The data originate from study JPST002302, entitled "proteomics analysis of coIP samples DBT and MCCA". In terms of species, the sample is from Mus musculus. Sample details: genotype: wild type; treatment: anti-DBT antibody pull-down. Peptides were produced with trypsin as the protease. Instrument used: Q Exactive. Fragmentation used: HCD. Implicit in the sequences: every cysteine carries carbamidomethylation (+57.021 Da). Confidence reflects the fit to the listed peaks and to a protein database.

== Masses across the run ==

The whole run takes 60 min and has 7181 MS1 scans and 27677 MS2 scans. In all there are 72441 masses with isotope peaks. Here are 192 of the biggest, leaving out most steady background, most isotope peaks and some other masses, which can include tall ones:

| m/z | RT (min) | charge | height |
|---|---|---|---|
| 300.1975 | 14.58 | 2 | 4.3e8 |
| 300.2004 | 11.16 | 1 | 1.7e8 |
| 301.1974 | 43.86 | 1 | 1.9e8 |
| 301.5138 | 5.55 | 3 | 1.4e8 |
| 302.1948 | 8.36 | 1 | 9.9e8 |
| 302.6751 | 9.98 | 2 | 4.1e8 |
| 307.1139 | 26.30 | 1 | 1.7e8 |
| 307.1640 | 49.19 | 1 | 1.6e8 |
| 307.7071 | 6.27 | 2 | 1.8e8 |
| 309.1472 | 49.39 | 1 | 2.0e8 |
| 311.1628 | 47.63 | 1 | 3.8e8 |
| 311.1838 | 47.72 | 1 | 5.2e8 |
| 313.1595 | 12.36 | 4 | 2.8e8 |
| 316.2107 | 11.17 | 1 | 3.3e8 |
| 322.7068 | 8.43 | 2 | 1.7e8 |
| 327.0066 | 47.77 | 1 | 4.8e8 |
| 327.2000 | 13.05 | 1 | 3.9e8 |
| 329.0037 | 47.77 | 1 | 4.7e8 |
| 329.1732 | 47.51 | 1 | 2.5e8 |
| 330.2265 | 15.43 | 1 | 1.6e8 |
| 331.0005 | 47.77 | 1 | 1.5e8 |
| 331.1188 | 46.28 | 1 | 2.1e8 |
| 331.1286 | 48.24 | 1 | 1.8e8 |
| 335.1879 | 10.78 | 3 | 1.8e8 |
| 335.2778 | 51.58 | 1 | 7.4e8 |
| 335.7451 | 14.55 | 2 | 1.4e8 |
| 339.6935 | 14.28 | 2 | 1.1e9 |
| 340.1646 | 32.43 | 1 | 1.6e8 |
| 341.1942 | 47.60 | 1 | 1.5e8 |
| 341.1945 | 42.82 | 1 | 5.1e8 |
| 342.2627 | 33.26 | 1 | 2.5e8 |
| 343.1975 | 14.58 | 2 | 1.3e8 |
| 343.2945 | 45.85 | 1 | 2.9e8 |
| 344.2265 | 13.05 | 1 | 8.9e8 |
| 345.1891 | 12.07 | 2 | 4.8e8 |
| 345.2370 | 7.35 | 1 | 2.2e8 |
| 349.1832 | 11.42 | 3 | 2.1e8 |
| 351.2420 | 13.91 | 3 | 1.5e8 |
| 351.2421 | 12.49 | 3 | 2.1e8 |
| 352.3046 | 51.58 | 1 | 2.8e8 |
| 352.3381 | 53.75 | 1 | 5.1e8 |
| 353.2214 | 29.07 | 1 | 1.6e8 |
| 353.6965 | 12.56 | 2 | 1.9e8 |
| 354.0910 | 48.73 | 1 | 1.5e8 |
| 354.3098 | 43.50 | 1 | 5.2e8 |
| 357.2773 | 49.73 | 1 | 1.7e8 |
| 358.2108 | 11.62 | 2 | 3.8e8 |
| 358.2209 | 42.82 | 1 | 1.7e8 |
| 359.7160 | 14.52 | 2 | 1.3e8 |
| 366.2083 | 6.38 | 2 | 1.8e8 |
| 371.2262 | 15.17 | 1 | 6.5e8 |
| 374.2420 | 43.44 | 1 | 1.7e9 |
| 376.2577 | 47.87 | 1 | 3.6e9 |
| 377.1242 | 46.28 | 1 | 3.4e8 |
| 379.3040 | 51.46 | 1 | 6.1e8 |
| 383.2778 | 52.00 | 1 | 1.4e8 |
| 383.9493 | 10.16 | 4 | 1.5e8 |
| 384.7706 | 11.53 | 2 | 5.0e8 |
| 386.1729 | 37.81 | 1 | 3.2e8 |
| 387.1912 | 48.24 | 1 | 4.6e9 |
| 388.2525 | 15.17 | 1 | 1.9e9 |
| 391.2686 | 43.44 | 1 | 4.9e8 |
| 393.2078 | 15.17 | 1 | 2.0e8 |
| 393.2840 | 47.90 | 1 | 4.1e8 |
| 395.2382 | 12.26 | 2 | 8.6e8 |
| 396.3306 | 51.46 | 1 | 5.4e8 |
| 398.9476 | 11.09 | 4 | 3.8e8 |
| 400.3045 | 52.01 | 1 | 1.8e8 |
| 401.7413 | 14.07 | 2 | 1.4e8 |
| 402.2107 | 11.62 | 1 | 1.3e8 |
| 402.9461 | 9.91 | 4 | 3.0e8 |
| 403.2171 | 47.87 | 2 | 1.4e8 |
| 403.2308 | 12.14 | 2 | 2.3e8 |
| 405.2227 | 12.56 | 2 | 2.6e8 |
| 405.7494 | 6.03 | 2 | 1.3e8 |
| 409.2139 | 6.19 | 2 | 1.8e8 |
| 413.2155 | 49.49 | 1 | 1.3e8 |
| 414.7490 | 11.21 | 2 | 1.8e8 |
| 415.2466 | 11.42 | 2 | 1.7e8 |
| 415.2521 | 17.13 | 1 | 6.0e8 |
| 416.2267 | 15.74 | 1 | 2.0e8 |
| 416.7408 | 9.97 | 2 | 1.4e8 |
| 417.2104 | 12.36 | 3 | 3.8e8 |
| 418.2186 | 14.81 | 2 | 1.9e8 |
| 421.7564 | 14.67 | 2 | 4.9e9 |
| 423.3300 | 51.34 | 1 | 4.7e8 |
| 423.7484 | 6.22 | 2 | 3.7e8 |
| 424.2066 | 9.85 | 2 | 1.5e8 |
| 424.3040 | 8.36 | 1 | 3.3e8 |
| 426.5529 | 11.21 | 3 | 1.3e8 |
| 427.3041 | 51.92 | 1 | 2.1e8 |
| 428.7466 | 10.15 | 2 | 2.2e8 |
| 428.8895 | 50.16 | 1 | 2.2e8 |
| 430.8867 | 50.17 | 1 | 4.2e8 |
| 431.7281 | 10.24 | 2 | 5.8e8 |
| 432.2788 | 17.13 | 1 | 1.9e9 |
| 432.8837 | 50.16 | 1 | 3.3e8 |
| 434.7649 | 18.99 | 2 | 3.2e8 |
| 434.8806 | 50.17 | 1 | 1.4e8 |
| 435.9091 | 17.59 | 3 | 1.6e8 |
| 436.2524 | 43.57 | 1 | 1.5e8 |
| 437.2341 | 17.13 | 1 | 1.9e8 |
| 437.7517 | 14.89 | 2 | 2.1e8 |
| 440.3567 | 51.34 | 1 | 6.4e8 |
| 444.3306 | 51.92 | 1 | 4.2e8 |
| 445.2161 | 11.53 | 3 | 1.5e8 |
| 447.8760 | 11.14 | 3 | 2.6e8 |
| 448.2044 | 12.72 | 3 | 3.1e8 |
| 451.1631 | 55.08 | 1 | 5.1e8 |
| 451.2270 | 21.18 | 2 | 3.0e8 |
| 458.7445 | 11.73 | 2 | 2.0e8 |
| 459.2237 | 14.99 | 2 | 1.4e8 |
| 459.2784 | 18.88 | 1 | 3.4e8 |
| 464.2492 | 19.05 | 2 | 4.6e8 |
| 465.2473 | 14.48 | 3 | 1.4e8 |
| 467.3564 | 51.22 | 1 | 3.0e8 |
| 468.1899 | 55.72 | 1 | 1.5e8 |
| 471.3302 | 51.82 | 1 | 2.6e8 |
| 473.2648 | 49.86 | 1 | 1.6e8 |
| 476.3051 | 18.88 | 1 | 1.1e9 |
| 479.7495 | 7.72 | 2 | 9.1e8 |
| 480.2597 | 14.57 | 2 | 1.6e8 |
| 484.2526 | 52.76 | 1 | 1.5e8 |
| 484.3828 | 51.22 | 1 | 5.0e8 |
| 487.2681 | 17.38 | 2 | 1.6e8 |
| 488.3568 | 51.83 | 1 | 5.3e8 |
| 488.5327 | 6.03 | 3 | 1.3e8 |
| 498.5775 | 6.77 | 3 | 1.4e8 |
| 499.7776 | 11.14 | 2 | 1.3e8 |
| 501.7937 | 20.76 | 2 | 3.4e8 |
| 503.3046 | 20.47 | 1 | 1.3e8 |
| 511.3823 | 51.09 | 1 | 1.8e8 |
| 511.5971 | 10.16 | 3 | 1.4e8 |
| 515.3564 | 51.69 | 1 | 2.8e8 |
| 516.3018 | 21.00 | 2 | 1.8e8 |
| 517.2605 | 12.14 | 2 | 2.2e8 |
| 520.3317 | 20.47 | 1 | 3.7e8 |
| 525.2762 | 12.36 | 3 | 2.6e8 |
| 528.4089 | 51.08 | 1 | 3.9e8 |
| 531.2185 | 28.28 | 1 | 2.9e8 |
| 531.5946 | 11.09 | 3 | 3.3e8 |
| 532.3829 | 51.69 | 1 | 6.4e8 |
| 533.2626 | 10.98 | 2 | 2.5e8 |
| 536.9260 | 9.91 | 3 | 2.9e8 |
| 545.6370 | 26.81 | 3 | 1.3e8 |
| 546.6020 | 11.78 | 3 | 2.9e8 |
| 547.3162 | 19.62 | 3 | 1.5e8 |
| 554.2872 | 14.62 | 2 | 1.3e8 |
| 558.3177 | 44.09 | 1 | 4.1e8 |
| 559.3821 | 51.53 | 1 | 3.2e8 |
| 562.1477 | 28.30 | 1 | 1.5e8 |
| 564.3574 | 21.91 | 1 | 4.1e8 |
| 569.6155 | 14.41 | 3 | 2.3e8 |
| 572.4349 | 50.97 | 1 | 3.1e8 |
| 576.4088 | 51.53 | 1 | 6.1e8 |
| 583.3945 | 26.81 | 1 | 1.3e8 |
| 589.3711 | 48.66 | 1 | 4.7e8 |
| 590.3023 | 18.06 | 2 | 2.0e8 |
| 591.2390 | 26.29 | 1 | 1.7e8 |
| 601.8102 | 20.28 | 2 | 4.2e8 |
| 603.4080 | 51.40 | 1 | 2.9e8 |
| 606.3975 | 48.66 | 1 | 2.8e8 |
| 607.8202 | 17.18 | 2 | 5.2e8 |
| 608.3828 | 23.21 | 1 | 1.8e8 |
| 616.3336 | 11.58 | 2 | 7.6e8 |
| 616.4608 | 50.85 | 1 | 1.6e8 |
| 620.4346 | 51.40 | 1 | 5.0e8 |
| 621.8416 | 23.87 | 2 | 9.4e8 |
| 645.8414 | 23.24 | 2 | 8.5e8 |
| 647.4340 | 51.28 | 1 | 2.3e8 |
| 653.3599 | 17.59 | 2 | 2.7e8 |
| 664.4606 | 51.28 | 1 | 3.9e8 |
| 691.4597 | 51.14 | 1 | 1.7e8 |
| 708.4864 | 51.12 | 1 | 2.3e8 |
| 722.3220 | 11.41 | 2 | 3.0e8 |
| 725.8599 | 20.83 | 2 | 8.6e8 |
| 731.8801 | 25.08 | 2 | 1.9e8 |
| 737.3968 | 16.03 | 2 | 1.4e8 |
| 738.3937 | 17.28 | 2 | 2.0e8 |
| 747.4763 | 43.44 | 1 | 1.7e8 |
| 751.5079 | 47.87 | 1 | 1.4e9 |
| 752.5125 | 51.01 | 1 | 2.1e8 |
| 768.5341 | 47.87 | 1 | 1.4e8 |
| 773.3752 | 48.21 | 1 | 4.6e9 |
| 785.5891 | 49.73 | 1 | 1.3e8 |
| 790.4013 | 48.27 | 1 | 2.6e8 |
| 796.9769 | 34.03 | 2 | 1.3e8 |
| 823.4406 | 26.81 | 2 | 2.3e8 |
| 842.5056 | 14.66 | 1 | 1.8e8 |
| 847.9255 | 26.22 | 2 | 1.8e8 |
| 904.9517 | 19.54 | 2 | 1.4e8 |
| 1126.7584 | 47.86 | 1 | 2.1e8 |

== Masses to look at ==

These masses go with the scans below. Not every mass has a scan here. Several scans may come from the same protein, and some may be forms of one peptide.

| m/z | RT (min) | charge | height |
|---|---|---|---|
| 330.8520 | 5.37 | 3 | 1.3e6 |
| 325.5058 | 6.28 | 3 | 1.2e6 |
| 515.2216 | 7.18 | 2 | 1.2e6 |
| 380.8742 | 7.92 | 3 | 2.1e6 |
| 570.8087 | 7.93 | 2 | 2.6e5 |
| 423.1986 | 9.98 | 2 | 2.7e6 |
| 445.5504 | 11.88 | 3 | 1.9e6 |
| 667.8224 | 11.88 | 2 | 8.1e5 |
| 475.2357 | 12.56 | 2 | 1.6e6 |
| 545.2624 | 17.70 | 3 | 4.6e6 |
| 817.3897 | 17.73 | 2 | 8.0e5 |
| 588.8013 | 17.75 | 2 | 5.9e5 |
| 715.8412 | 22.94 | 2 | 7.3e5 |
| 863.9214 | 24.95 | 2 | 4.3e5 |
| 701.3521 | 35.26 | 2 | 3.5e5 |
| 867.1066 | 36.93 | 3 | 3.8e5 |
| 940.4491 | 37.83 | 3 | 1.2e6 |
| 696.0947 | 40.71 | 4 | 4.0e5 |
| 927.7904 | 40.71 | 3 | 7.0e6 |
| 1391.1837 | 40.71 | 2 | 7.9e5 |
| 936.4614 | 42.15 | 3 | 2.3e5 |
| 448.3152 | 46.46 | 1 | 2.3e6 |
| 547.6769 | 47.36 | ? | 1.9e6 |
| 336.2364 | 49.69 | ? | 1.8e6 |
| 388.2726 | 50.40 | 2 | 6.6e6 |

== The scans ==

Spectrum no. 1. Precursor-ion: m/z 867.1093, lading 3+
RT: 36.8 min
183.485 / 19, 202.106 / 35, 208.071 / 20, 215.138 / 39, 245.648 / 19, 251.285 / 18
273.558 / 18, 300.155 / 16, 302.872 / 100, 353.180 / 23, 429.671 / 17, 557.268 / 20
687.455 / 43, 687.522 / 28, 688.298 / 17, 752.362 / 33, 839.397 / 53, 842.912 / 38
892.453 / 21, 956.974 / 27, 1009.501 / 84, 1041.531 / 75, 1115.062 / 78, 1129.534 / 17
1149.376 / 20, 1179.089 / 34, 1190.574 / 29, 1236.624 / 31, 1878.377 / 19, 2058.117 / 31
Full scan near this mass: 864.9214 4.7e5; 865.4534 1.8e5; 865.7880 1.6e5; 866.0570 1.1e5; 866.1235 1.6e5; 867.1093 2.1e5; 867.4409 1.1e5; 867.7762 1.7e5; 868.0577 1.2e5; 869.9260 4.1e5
Top candidate: ELGAFGLQVPSELGGLGLSNTQYAR, carrying a sodium ion in place of a proton (+21.982 Da) at an undetermined site
Confidence: 0.40
Competing matches: something unlisted (0.60)
Source protein: Very long-chain specific acyl-CoA dehydrogenase, mitochondrial (Acadvl, P50544), if the peptide is right
What each peak is: a2 at 215.138, b3 at 300.155, b4-H2O at 353.180, b6-H2O at 557.268, y6 at 752.362, y7 at 839.397, y16++ at 842.912, y17++ at 892.453, y9 at 1009.501, y20++ at 1041.531, y21++ at 1115.062, y23++ at 1179.089, y12 at 1236.624

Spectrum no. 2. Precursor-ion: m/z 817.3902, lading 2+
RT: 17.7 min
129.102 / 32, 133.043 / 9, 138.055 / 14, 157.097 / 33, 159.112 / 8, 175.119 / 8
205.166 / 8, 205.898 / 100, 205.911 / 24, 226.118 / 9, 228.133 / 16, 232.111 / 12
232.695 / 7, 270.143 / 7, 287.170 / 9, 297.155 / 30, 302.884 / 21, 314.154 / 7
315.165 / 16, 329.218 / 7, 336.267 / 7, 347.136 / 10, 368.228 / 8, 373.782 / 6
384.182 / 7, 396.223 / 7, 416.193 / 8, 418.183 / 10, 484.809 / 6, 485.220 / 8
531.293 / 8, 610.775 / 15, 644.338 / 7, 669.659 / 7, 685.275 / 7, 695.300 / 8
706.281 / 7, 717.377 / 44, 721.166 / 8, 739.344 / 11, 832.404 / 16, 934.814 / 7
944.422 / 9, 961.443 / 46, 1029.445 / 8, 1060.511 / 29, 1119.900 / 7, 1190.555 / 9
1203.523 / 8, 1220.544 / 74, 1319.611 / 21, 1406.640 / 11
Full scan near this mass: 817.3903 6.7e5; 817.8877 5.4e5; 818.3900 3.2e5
Top candidate: GVASVCVEDWNNRK
Confidence: 0.99
Competing matches: n/a
Source protein: Immunoglobulin heavy constant mu (Ighm, P01872)
What each peak is: a2 at 129.102, imm C(cam) at 133.043, b2 at 157.097, b3 at 228.133, a4 at 287.170, b4-H2O at 297.155, b4 at 315.165, internal SVC at 347.136, b5-H2O at 396.223, y4 at 531.293, y9++ at 610.775, y5 at 717.377, y12++ at 739.344, y6 at 832.404, y7-NH3 at 944.422, y7 at 961.443, y8 at 1060.511, y9-NH3 at 1203.523, y9 at 1220.544, y10 at 1319.611, y11 at 1406.640

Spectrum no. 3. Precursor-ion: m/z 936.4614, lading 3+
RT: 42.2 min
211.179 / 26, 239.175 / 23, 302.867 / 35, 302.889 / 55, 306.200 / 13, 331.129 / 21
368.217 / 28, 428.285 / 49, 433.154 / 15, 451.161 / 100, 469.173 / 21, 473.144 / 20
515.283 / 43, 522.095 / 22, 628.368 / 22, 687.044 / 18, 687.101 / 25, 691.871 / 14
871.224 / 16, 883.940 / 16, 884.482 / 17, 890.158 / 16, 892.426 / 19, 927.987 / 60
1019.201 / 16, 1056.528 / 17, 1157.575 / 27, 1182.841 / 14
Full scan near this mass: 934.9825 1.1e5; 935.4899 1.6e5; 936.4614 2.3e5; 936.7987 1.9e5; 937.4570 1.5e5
Top candidate: (+26.02)-IVEFLQSFDEITAMTGDGVNDAPALK
Confidence: 0.40
Competing matches: something unlisted (0.60)
Source protein: Sarcoplasmic/endoplasmic reticulum calcium ATPase 2 (Atp2a2, O55143), if the peptide is right
What each peak is: a2 at 211.179, b2 at 239.175, b3 at 368.217, y4 at 428.285, b4 at 515.283, b5 at 628.368, y9 at 884.482, y11 at 1056.528, y12 at 1157.575

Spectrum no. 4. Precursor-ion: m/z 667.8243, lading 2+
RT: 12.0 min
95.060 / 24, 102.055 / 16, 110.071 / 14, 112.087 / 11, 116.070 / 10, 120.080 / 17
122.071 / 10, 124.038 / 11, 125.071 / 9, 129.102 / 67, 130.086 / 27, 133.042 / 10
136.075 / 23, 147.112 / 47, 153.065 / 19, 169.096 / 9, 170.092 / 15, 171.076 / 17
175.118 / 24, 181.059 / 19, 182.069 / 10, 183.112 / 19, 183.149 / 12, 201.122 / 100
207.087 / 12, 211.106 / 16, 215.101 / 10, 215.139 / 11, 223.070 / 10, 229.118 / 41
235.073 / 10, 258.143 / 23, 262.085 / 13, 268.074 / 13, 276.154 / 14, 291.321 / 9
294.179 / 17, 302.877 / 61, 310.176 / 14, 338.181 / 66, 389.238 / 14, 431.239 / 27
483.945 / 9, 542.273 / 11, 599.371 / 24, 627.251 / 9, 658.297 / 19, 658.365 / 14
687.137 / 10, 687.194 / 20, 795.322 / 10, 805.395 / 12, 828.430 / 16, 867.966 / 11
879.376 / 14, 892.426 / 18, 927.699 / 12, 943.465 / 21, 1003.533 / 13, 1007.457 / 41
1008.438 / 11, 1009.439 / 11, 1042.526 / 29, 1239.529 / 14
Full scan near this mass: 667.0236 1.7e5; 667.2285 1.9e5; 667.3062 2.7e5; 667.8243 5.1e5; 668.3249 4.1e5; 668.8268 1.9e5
Top candidate: EVVDSM(+15.99)VQHFK
Confidence: 0.99
Competing matches: n/a
Source protein: Protein argonaute-3 (Ago3, Q8CJF9)
What each peak is: a1 at 102.055, imm H at 110.071, imm F at 120.080, y1-H2O at 129.102, y1-NH3 at 130.086, y1 at 147.112, a2 at 201.122, b2-H2O at 211.106, b2 at 229.118, y2 at 294.179, b3-H2O at 310.176, y3 at 431.239, y4-NH3 at 542.273, y5 at 658.365, y6 at 805.395, y7-CH4SO at 828.430, y7 at 892.426, y8-CH4SO at 943.465, y8 at 1007.457, y9-CH4SO at 1042.526

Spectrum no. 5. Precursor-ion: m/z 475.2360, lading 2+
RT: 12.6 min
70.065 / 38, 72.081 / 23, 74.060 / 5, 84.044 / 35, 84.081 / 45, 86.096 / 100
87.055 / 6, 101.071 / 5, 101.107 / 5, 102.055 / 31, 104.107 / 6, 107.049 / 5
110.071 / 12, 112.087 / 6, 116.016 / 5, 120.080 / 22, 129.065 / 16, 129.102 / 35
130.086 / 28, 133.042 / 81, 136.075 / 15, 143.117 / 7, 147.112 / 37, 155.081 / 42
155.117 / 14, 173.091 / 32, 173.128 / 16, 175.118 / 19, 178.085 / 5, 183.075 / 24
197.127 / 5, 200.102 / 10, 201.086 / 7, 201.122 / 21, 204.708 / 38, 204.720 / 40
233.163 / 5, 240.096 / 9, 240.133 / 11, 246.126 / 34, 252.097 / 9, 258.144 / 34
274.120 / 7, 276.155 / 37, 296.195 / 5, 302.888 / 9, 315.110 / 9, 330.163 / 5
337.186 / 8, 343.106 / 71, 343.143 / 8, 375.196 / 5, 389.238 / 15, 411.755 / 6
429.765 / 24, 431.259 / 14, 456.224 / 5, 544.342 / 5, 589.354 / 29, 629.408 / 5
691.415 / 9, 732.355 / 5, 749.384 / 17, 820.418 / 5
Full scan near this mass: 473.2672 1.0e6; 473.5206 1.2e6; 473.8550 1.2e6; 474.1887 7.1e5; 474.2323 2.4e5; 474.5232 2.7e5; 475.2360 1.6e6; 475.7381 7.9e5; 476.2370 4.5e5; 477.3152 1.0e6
Top candidate: EACISLEK
Confidence: 0.99
Competing matches: n/a
Source protein: Protein argonaute-3 (Ago3, Q8CJF9)
What each peak is: imm E-H2O at 84.044, imm K-NH3 at 84.081, imm L/I at 86.096, imm K at 101.107, a1 at 102.055, y1-H2O at 129.102, y1-NH3 at 130.086, imm C(cam) at 133.042, y1 at 147.112, a2 at 173.091, b2-H2O at 183.075, b2 at 201.086, y2-H2O at 258.144, y2 at 276.155, internal SLE at 330.163, b3-H2O at 343.106, y6++ at 375.196, y3 at 389.238, y5 at 589.354, y6-NH3 at 732.355, y6 at 749.384, y7 at 820.418

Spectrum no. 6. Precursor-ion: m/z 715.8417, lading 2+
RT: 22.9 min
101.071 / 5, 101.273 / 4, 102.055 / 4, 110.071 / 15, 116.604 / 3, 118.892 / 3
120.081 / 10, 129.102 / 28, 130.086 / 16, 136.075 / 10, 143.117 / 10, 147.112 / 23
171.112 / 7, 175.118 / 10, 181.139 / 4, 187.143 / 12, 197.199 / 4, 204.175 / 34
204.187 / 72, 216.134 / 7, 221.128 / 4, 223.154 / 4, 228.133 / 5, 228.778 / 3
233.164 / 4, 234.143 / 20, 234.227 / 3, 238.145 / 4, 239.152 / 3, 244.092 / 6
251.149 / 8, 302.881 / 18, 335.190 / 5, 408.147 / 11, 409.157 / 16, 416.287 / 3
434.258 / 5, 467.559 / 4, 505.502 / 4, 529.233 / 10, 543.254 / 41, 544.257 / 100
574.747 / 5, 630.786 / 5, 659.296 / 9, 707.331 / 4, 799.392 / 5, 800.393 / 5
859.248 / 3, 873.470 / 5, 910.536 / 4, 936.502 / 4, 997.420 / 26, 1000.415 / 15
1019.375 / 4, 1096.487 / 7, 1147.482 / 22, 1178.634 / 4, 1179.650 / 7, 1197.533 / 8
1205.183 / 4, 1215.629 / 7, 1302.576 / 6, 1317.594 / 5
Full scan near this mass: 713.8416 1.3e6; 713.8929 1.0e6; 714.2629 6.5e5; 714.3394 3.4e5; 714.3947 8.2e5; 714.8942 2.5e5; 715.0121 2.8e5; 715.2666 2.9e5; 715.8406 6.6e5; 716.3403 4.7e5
Top candidate: IGIFGQDEDVTSK and a sodium ion in place of a proton (+21.982 Da), position not fixed by the fragments
Confidence: 0.90
Competing matches: n/a
Source protein: Sarcoplasmic/endoplasmic reticulum calcium ATPase 2 (Atp2a2, O55143)
What each peak is: imm Q at 101.071, imm E at 102.055, imm F at 120.081, y1-H2O at 129.102, y1-NH3 at 130.086, a2 at 143.117, y1 at 147.112, b2 at 171.112, y2-H2O at 216.134, y2 at 234.143, y3 at 335.190, y4 at 434.258, y11++ at 630.786, y12++ at 659.296, precursor-NH3++ at 707.331, b9 at 997.420, y9 at 1000.415, b10 at 1096.487, y10 at 1147.482, b11 at 1197.533, y12 at 1317.594

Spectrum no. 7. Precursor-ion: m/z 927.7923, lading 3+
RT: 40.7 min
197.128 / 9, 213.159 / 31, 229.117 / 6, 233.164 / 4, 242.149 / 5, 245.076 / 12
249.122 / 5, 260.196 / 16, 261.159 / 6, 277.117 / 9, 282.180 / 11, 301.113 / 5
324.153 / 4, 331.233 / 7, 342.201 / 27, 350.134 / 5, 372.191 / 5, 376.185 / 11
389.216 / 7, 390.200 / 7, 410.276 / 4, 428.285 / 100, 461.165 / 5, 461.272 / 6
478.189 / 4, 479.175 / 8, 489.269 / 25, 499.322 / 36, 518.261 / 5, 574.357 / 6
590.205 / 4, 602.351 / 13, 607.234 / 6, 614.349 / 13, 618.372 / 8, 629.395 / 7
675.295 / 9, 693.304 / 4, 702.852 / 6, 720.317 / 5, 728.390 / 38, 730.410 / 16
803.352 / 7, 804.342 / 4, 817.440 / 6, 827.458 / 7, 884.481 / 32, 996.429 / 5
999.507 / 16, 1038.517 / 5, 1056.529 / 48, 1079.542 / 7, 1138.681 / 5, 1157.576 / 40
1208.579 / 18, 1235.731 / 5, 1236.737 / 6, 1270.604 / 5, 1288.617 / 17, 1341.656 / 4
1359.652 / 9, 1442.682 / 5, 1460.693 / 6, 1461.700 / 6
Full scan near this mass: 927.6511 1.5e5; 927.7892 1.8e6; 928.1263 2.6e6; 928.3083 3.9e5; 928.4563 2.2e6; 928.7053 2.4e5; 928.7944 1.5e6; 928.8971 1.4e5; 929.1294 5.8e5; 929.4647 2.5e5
Top candidate: IVEFLQSFDEITAMTGDGVNDAPALK
Confidence: 0.99
Competing matches: n/a
Source protein: Sarcoplasmic/endoplasmic reticulum calcium ATPase 2 (Atp2a2, O55143)
What each peak is: b2 at 213.159, internal VE at 229.117, internal FL-CO at 233.164, internal LQ at 242.149, internal DE at 245.076, internal EF-CO at 249.122, y2 at 260.196, internal FL at 261.159, internal EF at 277.117, internal PAL at 282.180, internal NDA at 301.113, y3 at 331.233, b3 at 342.201, internal SFD at 350.134, internal EFL-H2O at 372.191, internal VEF at 376.185, internal FLQ at 389.216, internal EFL at 390.200, y4-H2O at 410.276, y4 at 428.285, a4 at 461.272, internal QSFD at 478.189, internal SFDE at 479.175, b4 at 489.269, y5 at 499.322, internal EFLQ at 518.261, a5 at 574.357, b5 at 602.351, y6 at 614.349, y7 at 728.390, b6 at 730.410, b7 at 817.440, y8 at 827.458, y9 at 884.481, y10 at 999.507, y11-H2O at 1038.517, y11 at 1056.529, b9 at 1079.542, y12 at 1157.576, b10 at 1208.579, y13-H2O at 1270.604, y13 at 1288.617, y14 at 1359.652, y15-H2O at 1442.682, y15 at 1460.693, y15 13C at 1461.700

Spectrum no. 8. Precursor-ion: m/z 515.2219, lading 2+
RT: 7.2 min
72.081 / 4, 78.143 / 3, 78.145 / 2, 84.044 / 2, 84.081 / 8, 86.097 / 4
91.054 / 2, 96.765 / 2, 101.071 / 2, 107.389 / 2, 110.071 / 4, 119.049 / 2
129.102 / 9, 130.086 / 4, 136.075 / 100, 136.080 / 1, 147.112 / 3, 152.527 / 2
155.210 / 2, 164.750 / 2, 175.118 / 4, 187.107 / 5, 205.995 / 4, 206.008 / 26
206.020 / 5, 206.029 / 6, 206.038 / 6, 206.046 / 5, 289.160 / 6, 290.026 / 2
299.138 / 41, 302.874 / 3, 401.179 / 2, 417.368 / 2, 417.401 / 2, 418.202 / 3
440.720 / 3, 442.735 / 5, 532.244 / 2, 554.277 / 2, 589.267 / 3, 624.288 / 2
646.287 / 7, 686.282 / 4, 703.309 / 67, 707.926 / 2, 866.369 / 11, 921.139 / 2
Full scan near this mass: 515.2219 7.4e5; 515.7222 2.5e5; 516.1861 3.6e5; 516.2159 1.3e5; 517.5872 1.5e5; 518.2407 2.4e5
Top candidate: YYGGGNEGGR
Confidence: 0.99
Competing matches: n/a
Source protein: Heterogeneous nuclear ribonucleoprotein L (Hnrnpl, Q8R081)
What each peak is: imm E-H2O at 84.044, imm Y at 136.075, y1 at 175.118, y3 at 289.160, a2 at 299.138, y4-NH3 at 401.179, y4 at 418.202, y5 at 532.244, y6 at 589.267, y7 at 646.287, y8-NH3 at 686.282, y8 at 703.309, y9 at 866.369

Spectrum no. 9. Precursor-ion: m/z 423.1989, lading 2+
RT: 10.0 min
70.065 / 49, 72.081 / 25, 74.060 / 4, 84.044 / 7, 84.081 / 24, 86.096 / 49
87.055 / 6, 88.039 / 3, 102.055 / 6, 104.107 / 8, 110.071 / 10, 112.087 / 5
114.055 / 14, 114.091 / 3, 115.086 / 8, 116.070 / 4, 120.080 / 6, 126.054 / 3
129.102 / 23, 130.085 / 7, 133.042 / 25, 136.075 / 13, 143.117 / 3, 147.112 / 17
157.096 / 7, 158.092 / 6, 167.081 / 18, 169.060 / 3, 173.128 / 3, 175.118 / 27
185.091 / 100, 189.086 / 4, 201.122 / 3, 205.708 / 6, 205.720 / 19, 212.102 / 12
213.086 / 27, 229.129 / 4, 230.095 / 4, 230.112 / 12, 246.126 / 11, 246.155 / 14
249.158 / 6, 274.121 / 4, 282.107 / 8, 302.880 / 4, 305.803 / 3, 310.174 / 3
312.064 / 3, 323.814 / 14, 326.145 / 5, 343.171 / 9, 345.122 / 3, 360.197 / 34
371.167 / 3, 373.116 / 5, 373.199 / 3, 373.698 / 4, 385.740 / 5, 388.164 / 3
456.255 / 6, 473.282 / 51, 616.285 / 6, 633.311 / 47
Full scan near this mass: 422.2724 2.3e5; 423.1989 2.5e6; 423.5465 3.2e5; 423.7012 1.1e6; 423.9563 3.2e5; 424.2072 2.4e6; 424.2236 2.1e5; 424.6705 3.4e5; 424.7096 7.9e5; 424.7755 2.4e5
Top candidate: (+26.02)-DACLNAR
Confidence: 0.85
Competing matches: something unlisted (0.15)
Source protein: Sarcoplasmic/endoplasmic reticulum calcium ATPase 2 (Atp2a2, O55143)
What each peak is: imm L/I at 86.096, imm N at 87.055, imm D at 88.039, imm R-NH3 at 112.087, a1 at 114.055, imm C(cam) at 133.042, y1-NH3 at 158.092, y1 at 175.118, a2 at 185.091, b2 at 213.086, y2-NH3 at 229.129, internal CL-CO at 246.126, y2 at 246.155, internal CL at 274.121, y3-NH3 at 343.171, a3 at 345.122, y3 at 360.197, b3 at 373.116, internal CLN at 388.164, y4-NH3 at 456.255, y4 at 473.282, y5-NH3 at 616.285, y5 at 633.311

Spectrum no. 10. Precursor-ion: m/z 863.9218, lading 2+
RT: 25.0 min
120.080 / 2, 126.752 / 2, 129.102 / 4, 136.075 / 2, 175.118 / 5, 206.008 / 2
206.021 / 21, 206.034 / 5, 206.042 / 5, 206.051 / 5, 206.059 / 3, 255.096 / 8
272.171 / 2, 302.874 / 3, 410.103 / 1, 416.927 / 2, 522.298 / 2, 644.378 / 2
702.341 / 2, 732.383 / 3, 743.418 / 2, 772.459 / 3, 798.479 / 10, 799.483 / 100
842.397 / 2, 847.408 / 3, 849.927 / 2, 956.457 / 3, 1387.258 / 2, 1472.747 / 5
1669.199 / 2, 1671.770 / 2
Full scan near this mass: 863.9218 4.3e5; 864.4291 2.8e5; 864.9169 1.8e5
Top candidate: unassigned

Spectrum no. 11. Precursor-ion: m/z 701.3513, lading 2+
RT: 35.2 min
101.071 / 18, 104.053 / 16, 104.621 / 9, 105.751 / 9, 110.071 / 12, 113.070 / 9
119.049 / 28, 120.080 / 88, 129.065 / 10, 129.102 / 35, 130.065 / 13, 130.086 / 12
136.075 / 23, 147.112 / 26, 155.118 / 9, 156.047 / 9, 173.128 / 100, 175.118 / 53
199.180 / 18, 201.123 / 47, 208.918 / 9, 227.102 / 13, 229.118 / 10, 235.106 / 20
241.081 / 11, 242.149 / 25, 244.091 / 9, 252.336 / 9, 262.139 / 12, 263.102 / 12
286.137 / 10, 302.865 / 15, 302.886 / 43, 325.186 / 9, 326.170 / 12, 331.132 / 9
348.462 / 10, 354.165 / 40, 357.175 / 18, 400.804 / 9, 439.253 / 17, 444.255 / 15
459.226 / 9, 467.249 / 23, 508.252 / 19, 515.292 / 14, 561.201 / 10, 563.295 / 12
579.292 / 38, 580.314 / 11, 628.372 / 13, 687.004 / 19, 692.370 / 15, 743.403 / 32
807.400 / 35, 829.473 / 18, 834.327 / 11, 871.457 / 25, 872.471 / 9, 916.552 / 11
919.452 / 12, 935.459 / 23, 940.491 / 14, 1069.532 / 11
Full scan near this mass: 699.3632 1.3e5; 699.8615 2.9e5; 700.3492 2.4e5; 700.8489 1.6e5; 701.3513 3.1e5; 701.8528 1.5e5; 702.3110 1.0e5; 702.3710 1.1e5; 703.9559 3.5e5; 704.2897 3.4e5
Top candidate: (-17.03)-QEIIQDLASM(+15.99)VR
Confidence: 0.99
Competing matches: n/a
Source protein: Protein argonaute-3 (Ago3, Q8CJF9)
What each peak is: imm Q at 101.071, imm M at 104.053, y1 at 175.118, b2 at 241.081, a3 at 326.170, b3 at 354.165, internal IQD at 357.175, a4 at 439.253, y4-CH4SO at 444.255, y8-H2O++ at 459.226, b4 at 467.249, y4 at 508.252, y5-CH4SO at 515.292, y5 at 579.292, y6-CH4SO at 628.372, y6 at 692.370, y7-CH4SO at 743.403, y7 at 807.400, y8-CH4SO at 871.457, y8 at 935.459

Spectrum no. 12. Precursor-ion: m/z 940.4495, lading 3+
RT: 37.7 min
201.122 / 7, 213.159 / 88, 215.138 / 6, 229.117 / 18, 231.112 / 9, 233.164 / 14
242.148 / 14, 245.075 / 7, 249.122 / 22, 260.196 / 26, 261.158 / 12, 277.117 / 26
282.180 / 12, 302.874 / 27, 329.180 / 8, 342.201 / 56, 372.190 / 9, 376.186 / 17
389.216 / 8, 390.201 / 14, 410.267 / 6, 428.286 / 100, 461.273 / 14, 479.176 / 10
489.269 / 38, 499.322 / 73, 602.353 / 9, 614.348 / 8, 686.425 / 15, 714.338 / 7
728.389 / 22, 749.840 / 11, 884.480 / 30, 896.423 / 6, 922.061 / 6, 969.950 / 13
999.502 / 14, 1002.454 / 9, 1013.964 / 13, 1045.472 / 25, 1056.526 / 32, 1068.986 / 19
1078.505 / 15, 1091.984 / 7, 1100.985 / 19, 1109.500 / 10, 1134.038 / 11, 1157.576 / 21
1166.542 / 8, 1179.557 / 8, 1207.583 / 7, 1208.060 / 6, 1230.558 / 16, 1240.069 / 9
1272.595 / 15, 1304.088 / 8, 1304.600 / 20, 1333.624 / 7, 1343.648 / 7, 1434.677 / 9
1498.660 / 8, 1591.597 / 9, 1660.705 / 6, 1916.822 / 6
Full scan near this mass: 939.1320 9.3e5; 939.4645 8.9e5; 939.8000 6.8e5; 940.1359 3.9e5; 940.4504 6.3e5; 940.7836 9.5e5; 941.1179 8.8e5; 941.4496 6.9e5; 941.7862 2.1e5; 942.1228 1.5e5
Compared with scan 7, the neutral mass is about 37.97 Da heavier. Recurring here: scan 7's y4, y5, y6, y7, y9, y10, y11 and y12.
Top candidate: IVEFLQSFDEITAM(+15.99)TGDGVNDAPALK, carrying a sodium ion in place of a proton (+21.982 Da) at an undetermined site
Confidence: 0.90
Competing matches: n/a
Source protein: Sarcoplasmic/endoplasmic reticulum calcium ATPase 2 (Atp2a2, O55143)
What each peak is: internal VE-CO at 201.122, b2 at 213.159, internal IT at 215.138, internal VE at 229.117, internal FL-CO at 233.164, internal LQ at 242.148, internal EF-CO at 249.122, y2 at 260.196, internal FL at 261.158, internal EF at 277.117, internal PAL at 282.180, internal LQS at 329.180, b3 at 342.201, internal EFL-H2O at 372.190, internal VEF at 376.186, internal FLQ at 389.216, internal EFL at 390.201, y4 at 428.286, a4 at 461.273, b4 at 489.269, y5 at 499.322, b5 at 602.353, y6 at 614.348, y7 at 728.389, y9 at 884.480, y10 at 999.502, y20++ at 1045.472, y11 at 1056.526, y21-NH3++ at 1100.985, y21++ at 1109.500, y12 at 1157.576, b10 at 1230.558, y24++ at 1304.088, y13 at 1304.600, b11 at 1343.648

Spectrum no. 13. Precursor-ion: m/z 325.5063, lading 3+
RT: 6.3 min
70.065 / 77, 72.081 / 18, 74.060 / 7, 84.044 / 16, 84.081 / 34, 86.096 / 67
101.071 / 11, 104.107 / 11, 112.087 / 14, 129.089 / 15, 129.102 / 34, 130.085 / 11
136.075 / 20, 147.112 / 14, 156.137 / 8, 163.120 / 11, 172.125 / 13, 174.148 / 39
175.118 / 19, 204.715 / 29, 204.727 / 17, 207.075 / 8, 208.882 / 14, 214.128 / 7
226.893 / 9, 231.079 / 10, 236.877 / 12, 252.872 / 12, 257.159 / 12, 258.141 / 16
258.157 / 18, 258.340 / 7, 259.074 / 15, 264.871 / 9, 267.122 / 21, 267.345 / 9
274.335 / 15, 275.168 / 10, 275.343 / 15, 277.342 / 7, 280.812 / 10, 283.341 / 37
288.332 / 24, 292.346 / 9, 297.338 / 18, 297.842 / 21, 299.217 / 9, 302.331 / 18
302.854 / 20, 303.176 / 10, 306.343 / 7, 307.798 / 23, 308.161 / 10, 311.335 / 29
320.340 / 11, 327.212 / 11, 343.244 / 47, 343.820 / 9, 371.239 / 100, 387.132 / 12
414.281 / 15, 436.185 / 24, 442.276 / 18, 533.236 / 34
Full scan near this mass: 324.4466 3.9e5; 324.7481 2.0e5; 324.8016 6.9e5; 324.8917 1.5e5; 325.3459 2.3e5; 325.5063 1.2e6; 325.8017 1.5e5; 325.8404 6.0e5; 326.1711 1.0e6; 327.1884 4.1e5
Top candidate: EKGM(+15.99)AAVPR
Confidence: 0.80
Competing matches: something unlisted (0.20)
Source protein: Glutamate decarboxylase 2 (Gad2, P48320), if the peptide is right
What each peak is: imm P at 70.065, imm V at 72.081, imm E-H2O at 84.044, imm K-NH3 at 84.081, imm R-NH3 at 112.087, y1 at 175.118, y5++ at 257.159, b2 at 258.141, b5++ at 267.122, y3 at 371.239, y4 at 442.276, b5 at 533.236

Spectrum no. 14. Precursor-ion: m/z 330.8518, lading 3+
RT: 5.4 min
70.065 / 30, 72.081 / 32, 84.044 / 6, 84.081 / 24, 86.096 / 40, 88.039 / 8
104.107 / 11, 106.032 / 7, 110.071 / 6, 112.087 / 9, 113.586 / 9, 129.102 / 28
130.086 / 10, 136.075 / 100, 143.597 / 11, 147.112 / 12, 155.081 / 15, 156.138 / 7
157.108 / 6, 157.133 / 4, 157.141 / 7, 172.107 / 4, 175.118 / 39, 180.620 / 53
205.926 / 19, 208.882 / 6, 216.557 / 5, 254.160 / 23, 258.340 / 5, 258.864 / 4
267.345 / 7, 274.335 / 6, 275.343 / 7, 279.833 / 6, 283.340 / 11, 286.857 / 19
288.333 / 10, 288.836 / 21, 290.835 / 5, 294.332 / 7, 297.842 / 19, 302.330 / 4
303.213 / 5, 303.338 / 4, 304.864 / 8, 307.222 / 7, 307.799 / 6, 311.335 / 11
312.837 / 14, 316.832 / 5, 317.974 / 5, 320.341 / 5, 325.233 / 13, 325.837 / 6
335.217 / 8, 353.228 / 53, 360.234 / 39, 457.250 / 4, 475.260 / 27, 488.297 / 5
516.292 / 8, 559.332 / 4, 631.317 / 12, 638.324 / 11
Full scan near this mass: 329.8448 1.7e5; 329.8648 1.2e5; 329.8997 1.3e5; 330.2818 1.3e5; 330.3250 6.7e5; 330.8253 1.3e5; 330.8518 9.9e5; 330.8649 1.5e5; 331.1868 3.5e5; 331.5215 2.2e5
Top candidate: RPVYDGKR
Confidence: 0.99
Competing matches: n/a
Source protein: Protein argonaute-3 (Ago3, Q8CJF9)
What each peak is: imm P at 70.065, imm V at 72.081, imm K-NH3 at 84.081, imm D at 88.039, imm R-NH3 at 112.087, imm Y at 136.075, y2-NH3++ at 143.597, y1-H2O at 157.108, y3-NH3++ at 172.107, y1 at 175.118, y3++ at 180.620, b2 at 254.160, y2 at 303.213, a3 at 325.233, b3-H2O at 335.217, b3 at 353.228, y3 at 360.234, y4-H2O at 457.250, y4 at 475.260, a4 at 488.297, b4 at 516.292, b5 at 631.317, y5 at 638.324

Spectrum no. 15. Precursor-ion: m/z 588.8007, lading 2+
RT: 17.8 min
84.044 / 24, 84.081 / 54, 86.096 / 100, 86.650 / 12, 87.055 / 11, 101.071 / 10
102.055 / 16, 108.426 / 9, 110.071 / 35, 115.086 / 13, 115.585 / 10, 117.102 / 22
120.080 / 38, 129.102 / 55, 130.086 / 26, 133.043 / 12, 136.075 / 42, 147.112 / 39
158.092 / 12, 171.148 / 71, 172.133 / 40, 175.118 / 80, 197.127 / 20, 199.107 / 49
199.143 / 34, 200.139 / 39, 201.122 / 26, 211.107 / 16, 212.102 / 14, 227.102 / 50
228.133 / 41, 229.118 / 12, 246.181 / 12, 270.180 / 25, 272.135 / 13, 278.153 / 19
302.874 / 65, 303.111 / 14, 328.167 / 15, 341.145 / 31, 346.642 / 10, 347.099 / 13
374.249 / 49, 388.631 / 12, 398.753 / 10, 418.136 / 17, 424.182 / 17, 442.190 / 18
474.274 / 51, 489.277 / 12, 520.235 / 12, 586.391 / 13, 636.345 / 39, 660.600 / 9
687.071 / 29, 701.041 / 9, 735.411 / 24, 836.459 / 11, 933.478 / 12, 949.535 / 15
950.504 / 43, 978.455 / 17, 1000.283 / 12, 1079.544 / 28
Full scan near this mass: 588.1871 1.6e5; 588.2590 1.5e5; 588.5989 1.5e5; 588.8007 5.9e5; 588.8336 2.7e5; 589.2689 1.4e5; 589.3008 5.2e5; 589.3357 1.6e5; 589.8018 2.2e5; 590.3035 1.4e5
Top candidate: PENTVFDAKR
Confidence: 0.99
Competing matches: n/a
Source protein: Endoplasmic reticulum chaperone BiP (Hspa5, P20029)
What each peak is: imm E-H2O at 84.044, imm K-NH3 at 84.081, imm N at 87.055, imm E at 102.055, imm F at 120.080, y1-NH3 at 158.092, y1 at 175.118, a2 at 199.107, b2 at 227.102, b3 at 341.145, y3 at 374.249, b4-H2O at 424.182, b4 at 442.190, y4 at 489.277, y5 at 636.345, y6 at 735.411, y7 at 836.459, y8-NH3 at 933.478, y8 at 950.504, y9 at 1079.544

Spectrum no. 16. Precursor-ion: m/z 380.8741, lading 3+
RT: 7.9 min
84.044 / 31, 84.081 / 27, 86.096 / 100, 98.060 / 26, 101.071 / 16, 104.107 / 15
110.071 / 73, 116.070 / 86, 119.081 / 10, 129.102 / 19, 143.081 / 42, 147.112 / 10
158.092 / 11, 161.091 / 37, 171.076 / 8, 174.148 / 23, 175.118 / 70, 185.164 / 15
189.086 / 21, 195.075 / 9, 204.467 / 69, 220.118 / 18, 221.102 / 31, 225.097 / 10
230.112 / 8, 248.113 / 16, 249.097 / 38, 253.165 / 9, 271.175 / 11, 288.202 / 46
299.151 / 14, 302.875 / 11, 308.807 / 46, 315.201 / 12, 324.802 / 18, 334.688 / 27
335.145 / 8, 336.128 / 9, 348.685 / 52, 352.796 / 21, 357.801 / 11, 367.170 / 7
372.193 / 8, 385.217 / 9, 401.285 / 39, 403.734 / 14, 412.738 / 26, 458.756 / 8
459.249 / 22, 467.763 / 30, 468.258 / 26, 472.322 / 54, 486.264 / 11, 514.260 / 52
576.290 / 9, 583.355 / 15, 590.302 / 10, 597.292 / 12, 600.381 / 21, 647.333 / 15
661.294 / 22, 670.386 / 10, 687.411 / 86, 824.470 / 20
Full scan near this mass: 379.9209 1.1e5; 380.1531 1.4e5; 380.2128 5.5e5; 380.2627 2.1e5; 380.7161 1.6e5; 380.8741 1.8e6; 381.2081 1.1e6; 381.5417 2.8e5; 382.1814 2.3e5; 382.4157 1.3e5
Top candidate: STQHSQALLR
Confidence: 0.99
Competing matches: n/a
Source protein: Kelch-like protein 22 (Klhl22, Q99JN2)
What each peak is: imm Q-NH3 at 84.044, imm L/I at 86.096, imm Q at 101.071, imm H at 110.071, y1-NH3 at 158.092, a2 at 161.091, b2-H2O at 171.076, y1 at 175.118, b2 at 189.086, internal HS at 225.097, internal TQ at 230.112, y2-NH3 at 271.175, y2 at 288.202, internal TQH at 367.170, y3 at 401.285, y7-H2O++ at 403.734, y7++ at 412.738, y8-H2O++ at 467.763, y8-NH3++ at 468.258, y4 at 472.322, y5-NH3 at 583.355, y5 at 600.381, y6-NH3 at 670.386, y6 at 687.411, y7 at 824.470

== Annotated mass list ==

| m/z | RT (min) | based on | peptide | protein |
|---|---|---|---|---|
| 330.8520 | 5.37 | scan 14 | RPVYDGKR | Ago3 |
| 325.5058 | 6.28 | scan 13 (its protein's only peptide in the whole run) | EKGM(+15.99)AAVPR (uncertain) | Gad2, if the peptide is right (rests on one peptide) |
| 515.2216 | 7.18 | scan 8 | YYGGGNEGGR | Hnrnpl |
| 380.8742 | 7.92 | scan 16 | STQHSQALLR | Klhl22 |
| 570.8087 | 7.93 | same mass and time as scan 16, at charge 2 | STQHSQALLR | Klhl22 |
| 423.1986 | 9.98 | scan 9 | (+26.02)-DACLNAR | Atp2a2 |
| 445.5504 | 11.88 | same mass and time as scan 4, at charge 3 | EVVDSM(+15.99)VQHFK | Ago3 |
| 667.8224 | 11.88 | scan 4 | EVVDSM(+15.99)VQHFK | Ago3 |
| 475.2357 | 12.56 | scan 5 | EACISLEK | Ago3 |
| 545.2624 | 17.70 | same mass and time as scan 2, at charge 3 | GVASVCVEDWNNRK | Ighm |
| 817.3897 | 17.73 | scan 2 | GVASVCVEDWNNRK | Ighm |
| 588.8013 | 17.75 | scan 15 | PENTVFDAKR | Hspa5 |
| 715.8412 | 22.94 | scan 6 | IGIFGQDEDVTSK + a sodium ion in place of a proton (+21.982 Da) (site open) | Atp2a2 |
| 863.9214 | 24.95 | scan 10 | no label | - |
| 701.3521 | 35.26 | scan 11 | (-17.03)-QEIIQDLASM(+15.99)VR | Ago3 |
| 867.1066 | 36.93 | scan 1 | ELGAFGLQVPSELGGLGLSNTQYAR with a sodium ion in place of a proton (+21.982 Da); the site is not settled (only a guess) | Acadvl, if the peptide is right |
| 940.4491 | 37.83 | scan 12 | IVEFLQSFDEITAM(+15.99)TGDGVNDAPALK and a sodium ion in place of a proton (+21.982 Da), position not fixed by the fragments | Atp2a2 |
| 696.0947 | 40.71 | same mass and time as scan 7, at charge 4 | IVEFLQSFDEITAMTGDGVNDAPALK | Atp2a2 |
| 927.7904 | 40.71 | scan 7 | IVEFLQSFDEITAMTGDGVNDAPALK | Atp2a2 |
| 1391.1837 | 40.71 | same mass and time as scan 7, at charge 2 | IVEFLQSFDEITAMTGDGVNDAPALK | Atp2a2 |
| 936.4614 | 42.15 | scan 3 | (+26.02)-IVEFLQSFDEITAMTGDGVNDAPALK (only a guess) | Atp2a2, if the peptide is right |
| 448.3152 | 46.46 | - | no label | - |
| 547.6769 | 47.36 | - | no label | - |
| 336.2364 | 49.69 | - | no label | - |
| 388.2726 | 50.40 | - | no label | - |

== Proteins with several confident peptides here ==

- Scans 4, 5, 11 and 14: 4 peptides of Protein argonaute-3 (Ago3, Q8CJF9). These scans cover residues 65-75, 83-90, 637-648 and 690-697 of its 860 residues.
- Scans 6, 7, 9 and 12: 3 peptides of Sarcoplasmic/endoplasmic reticulum calcium ATPase 2 (Atp2a2, O55143). These scans cover residues 638-650, 667-673 and 686-711 of its 1044 residues. Scan 3 may belong here too.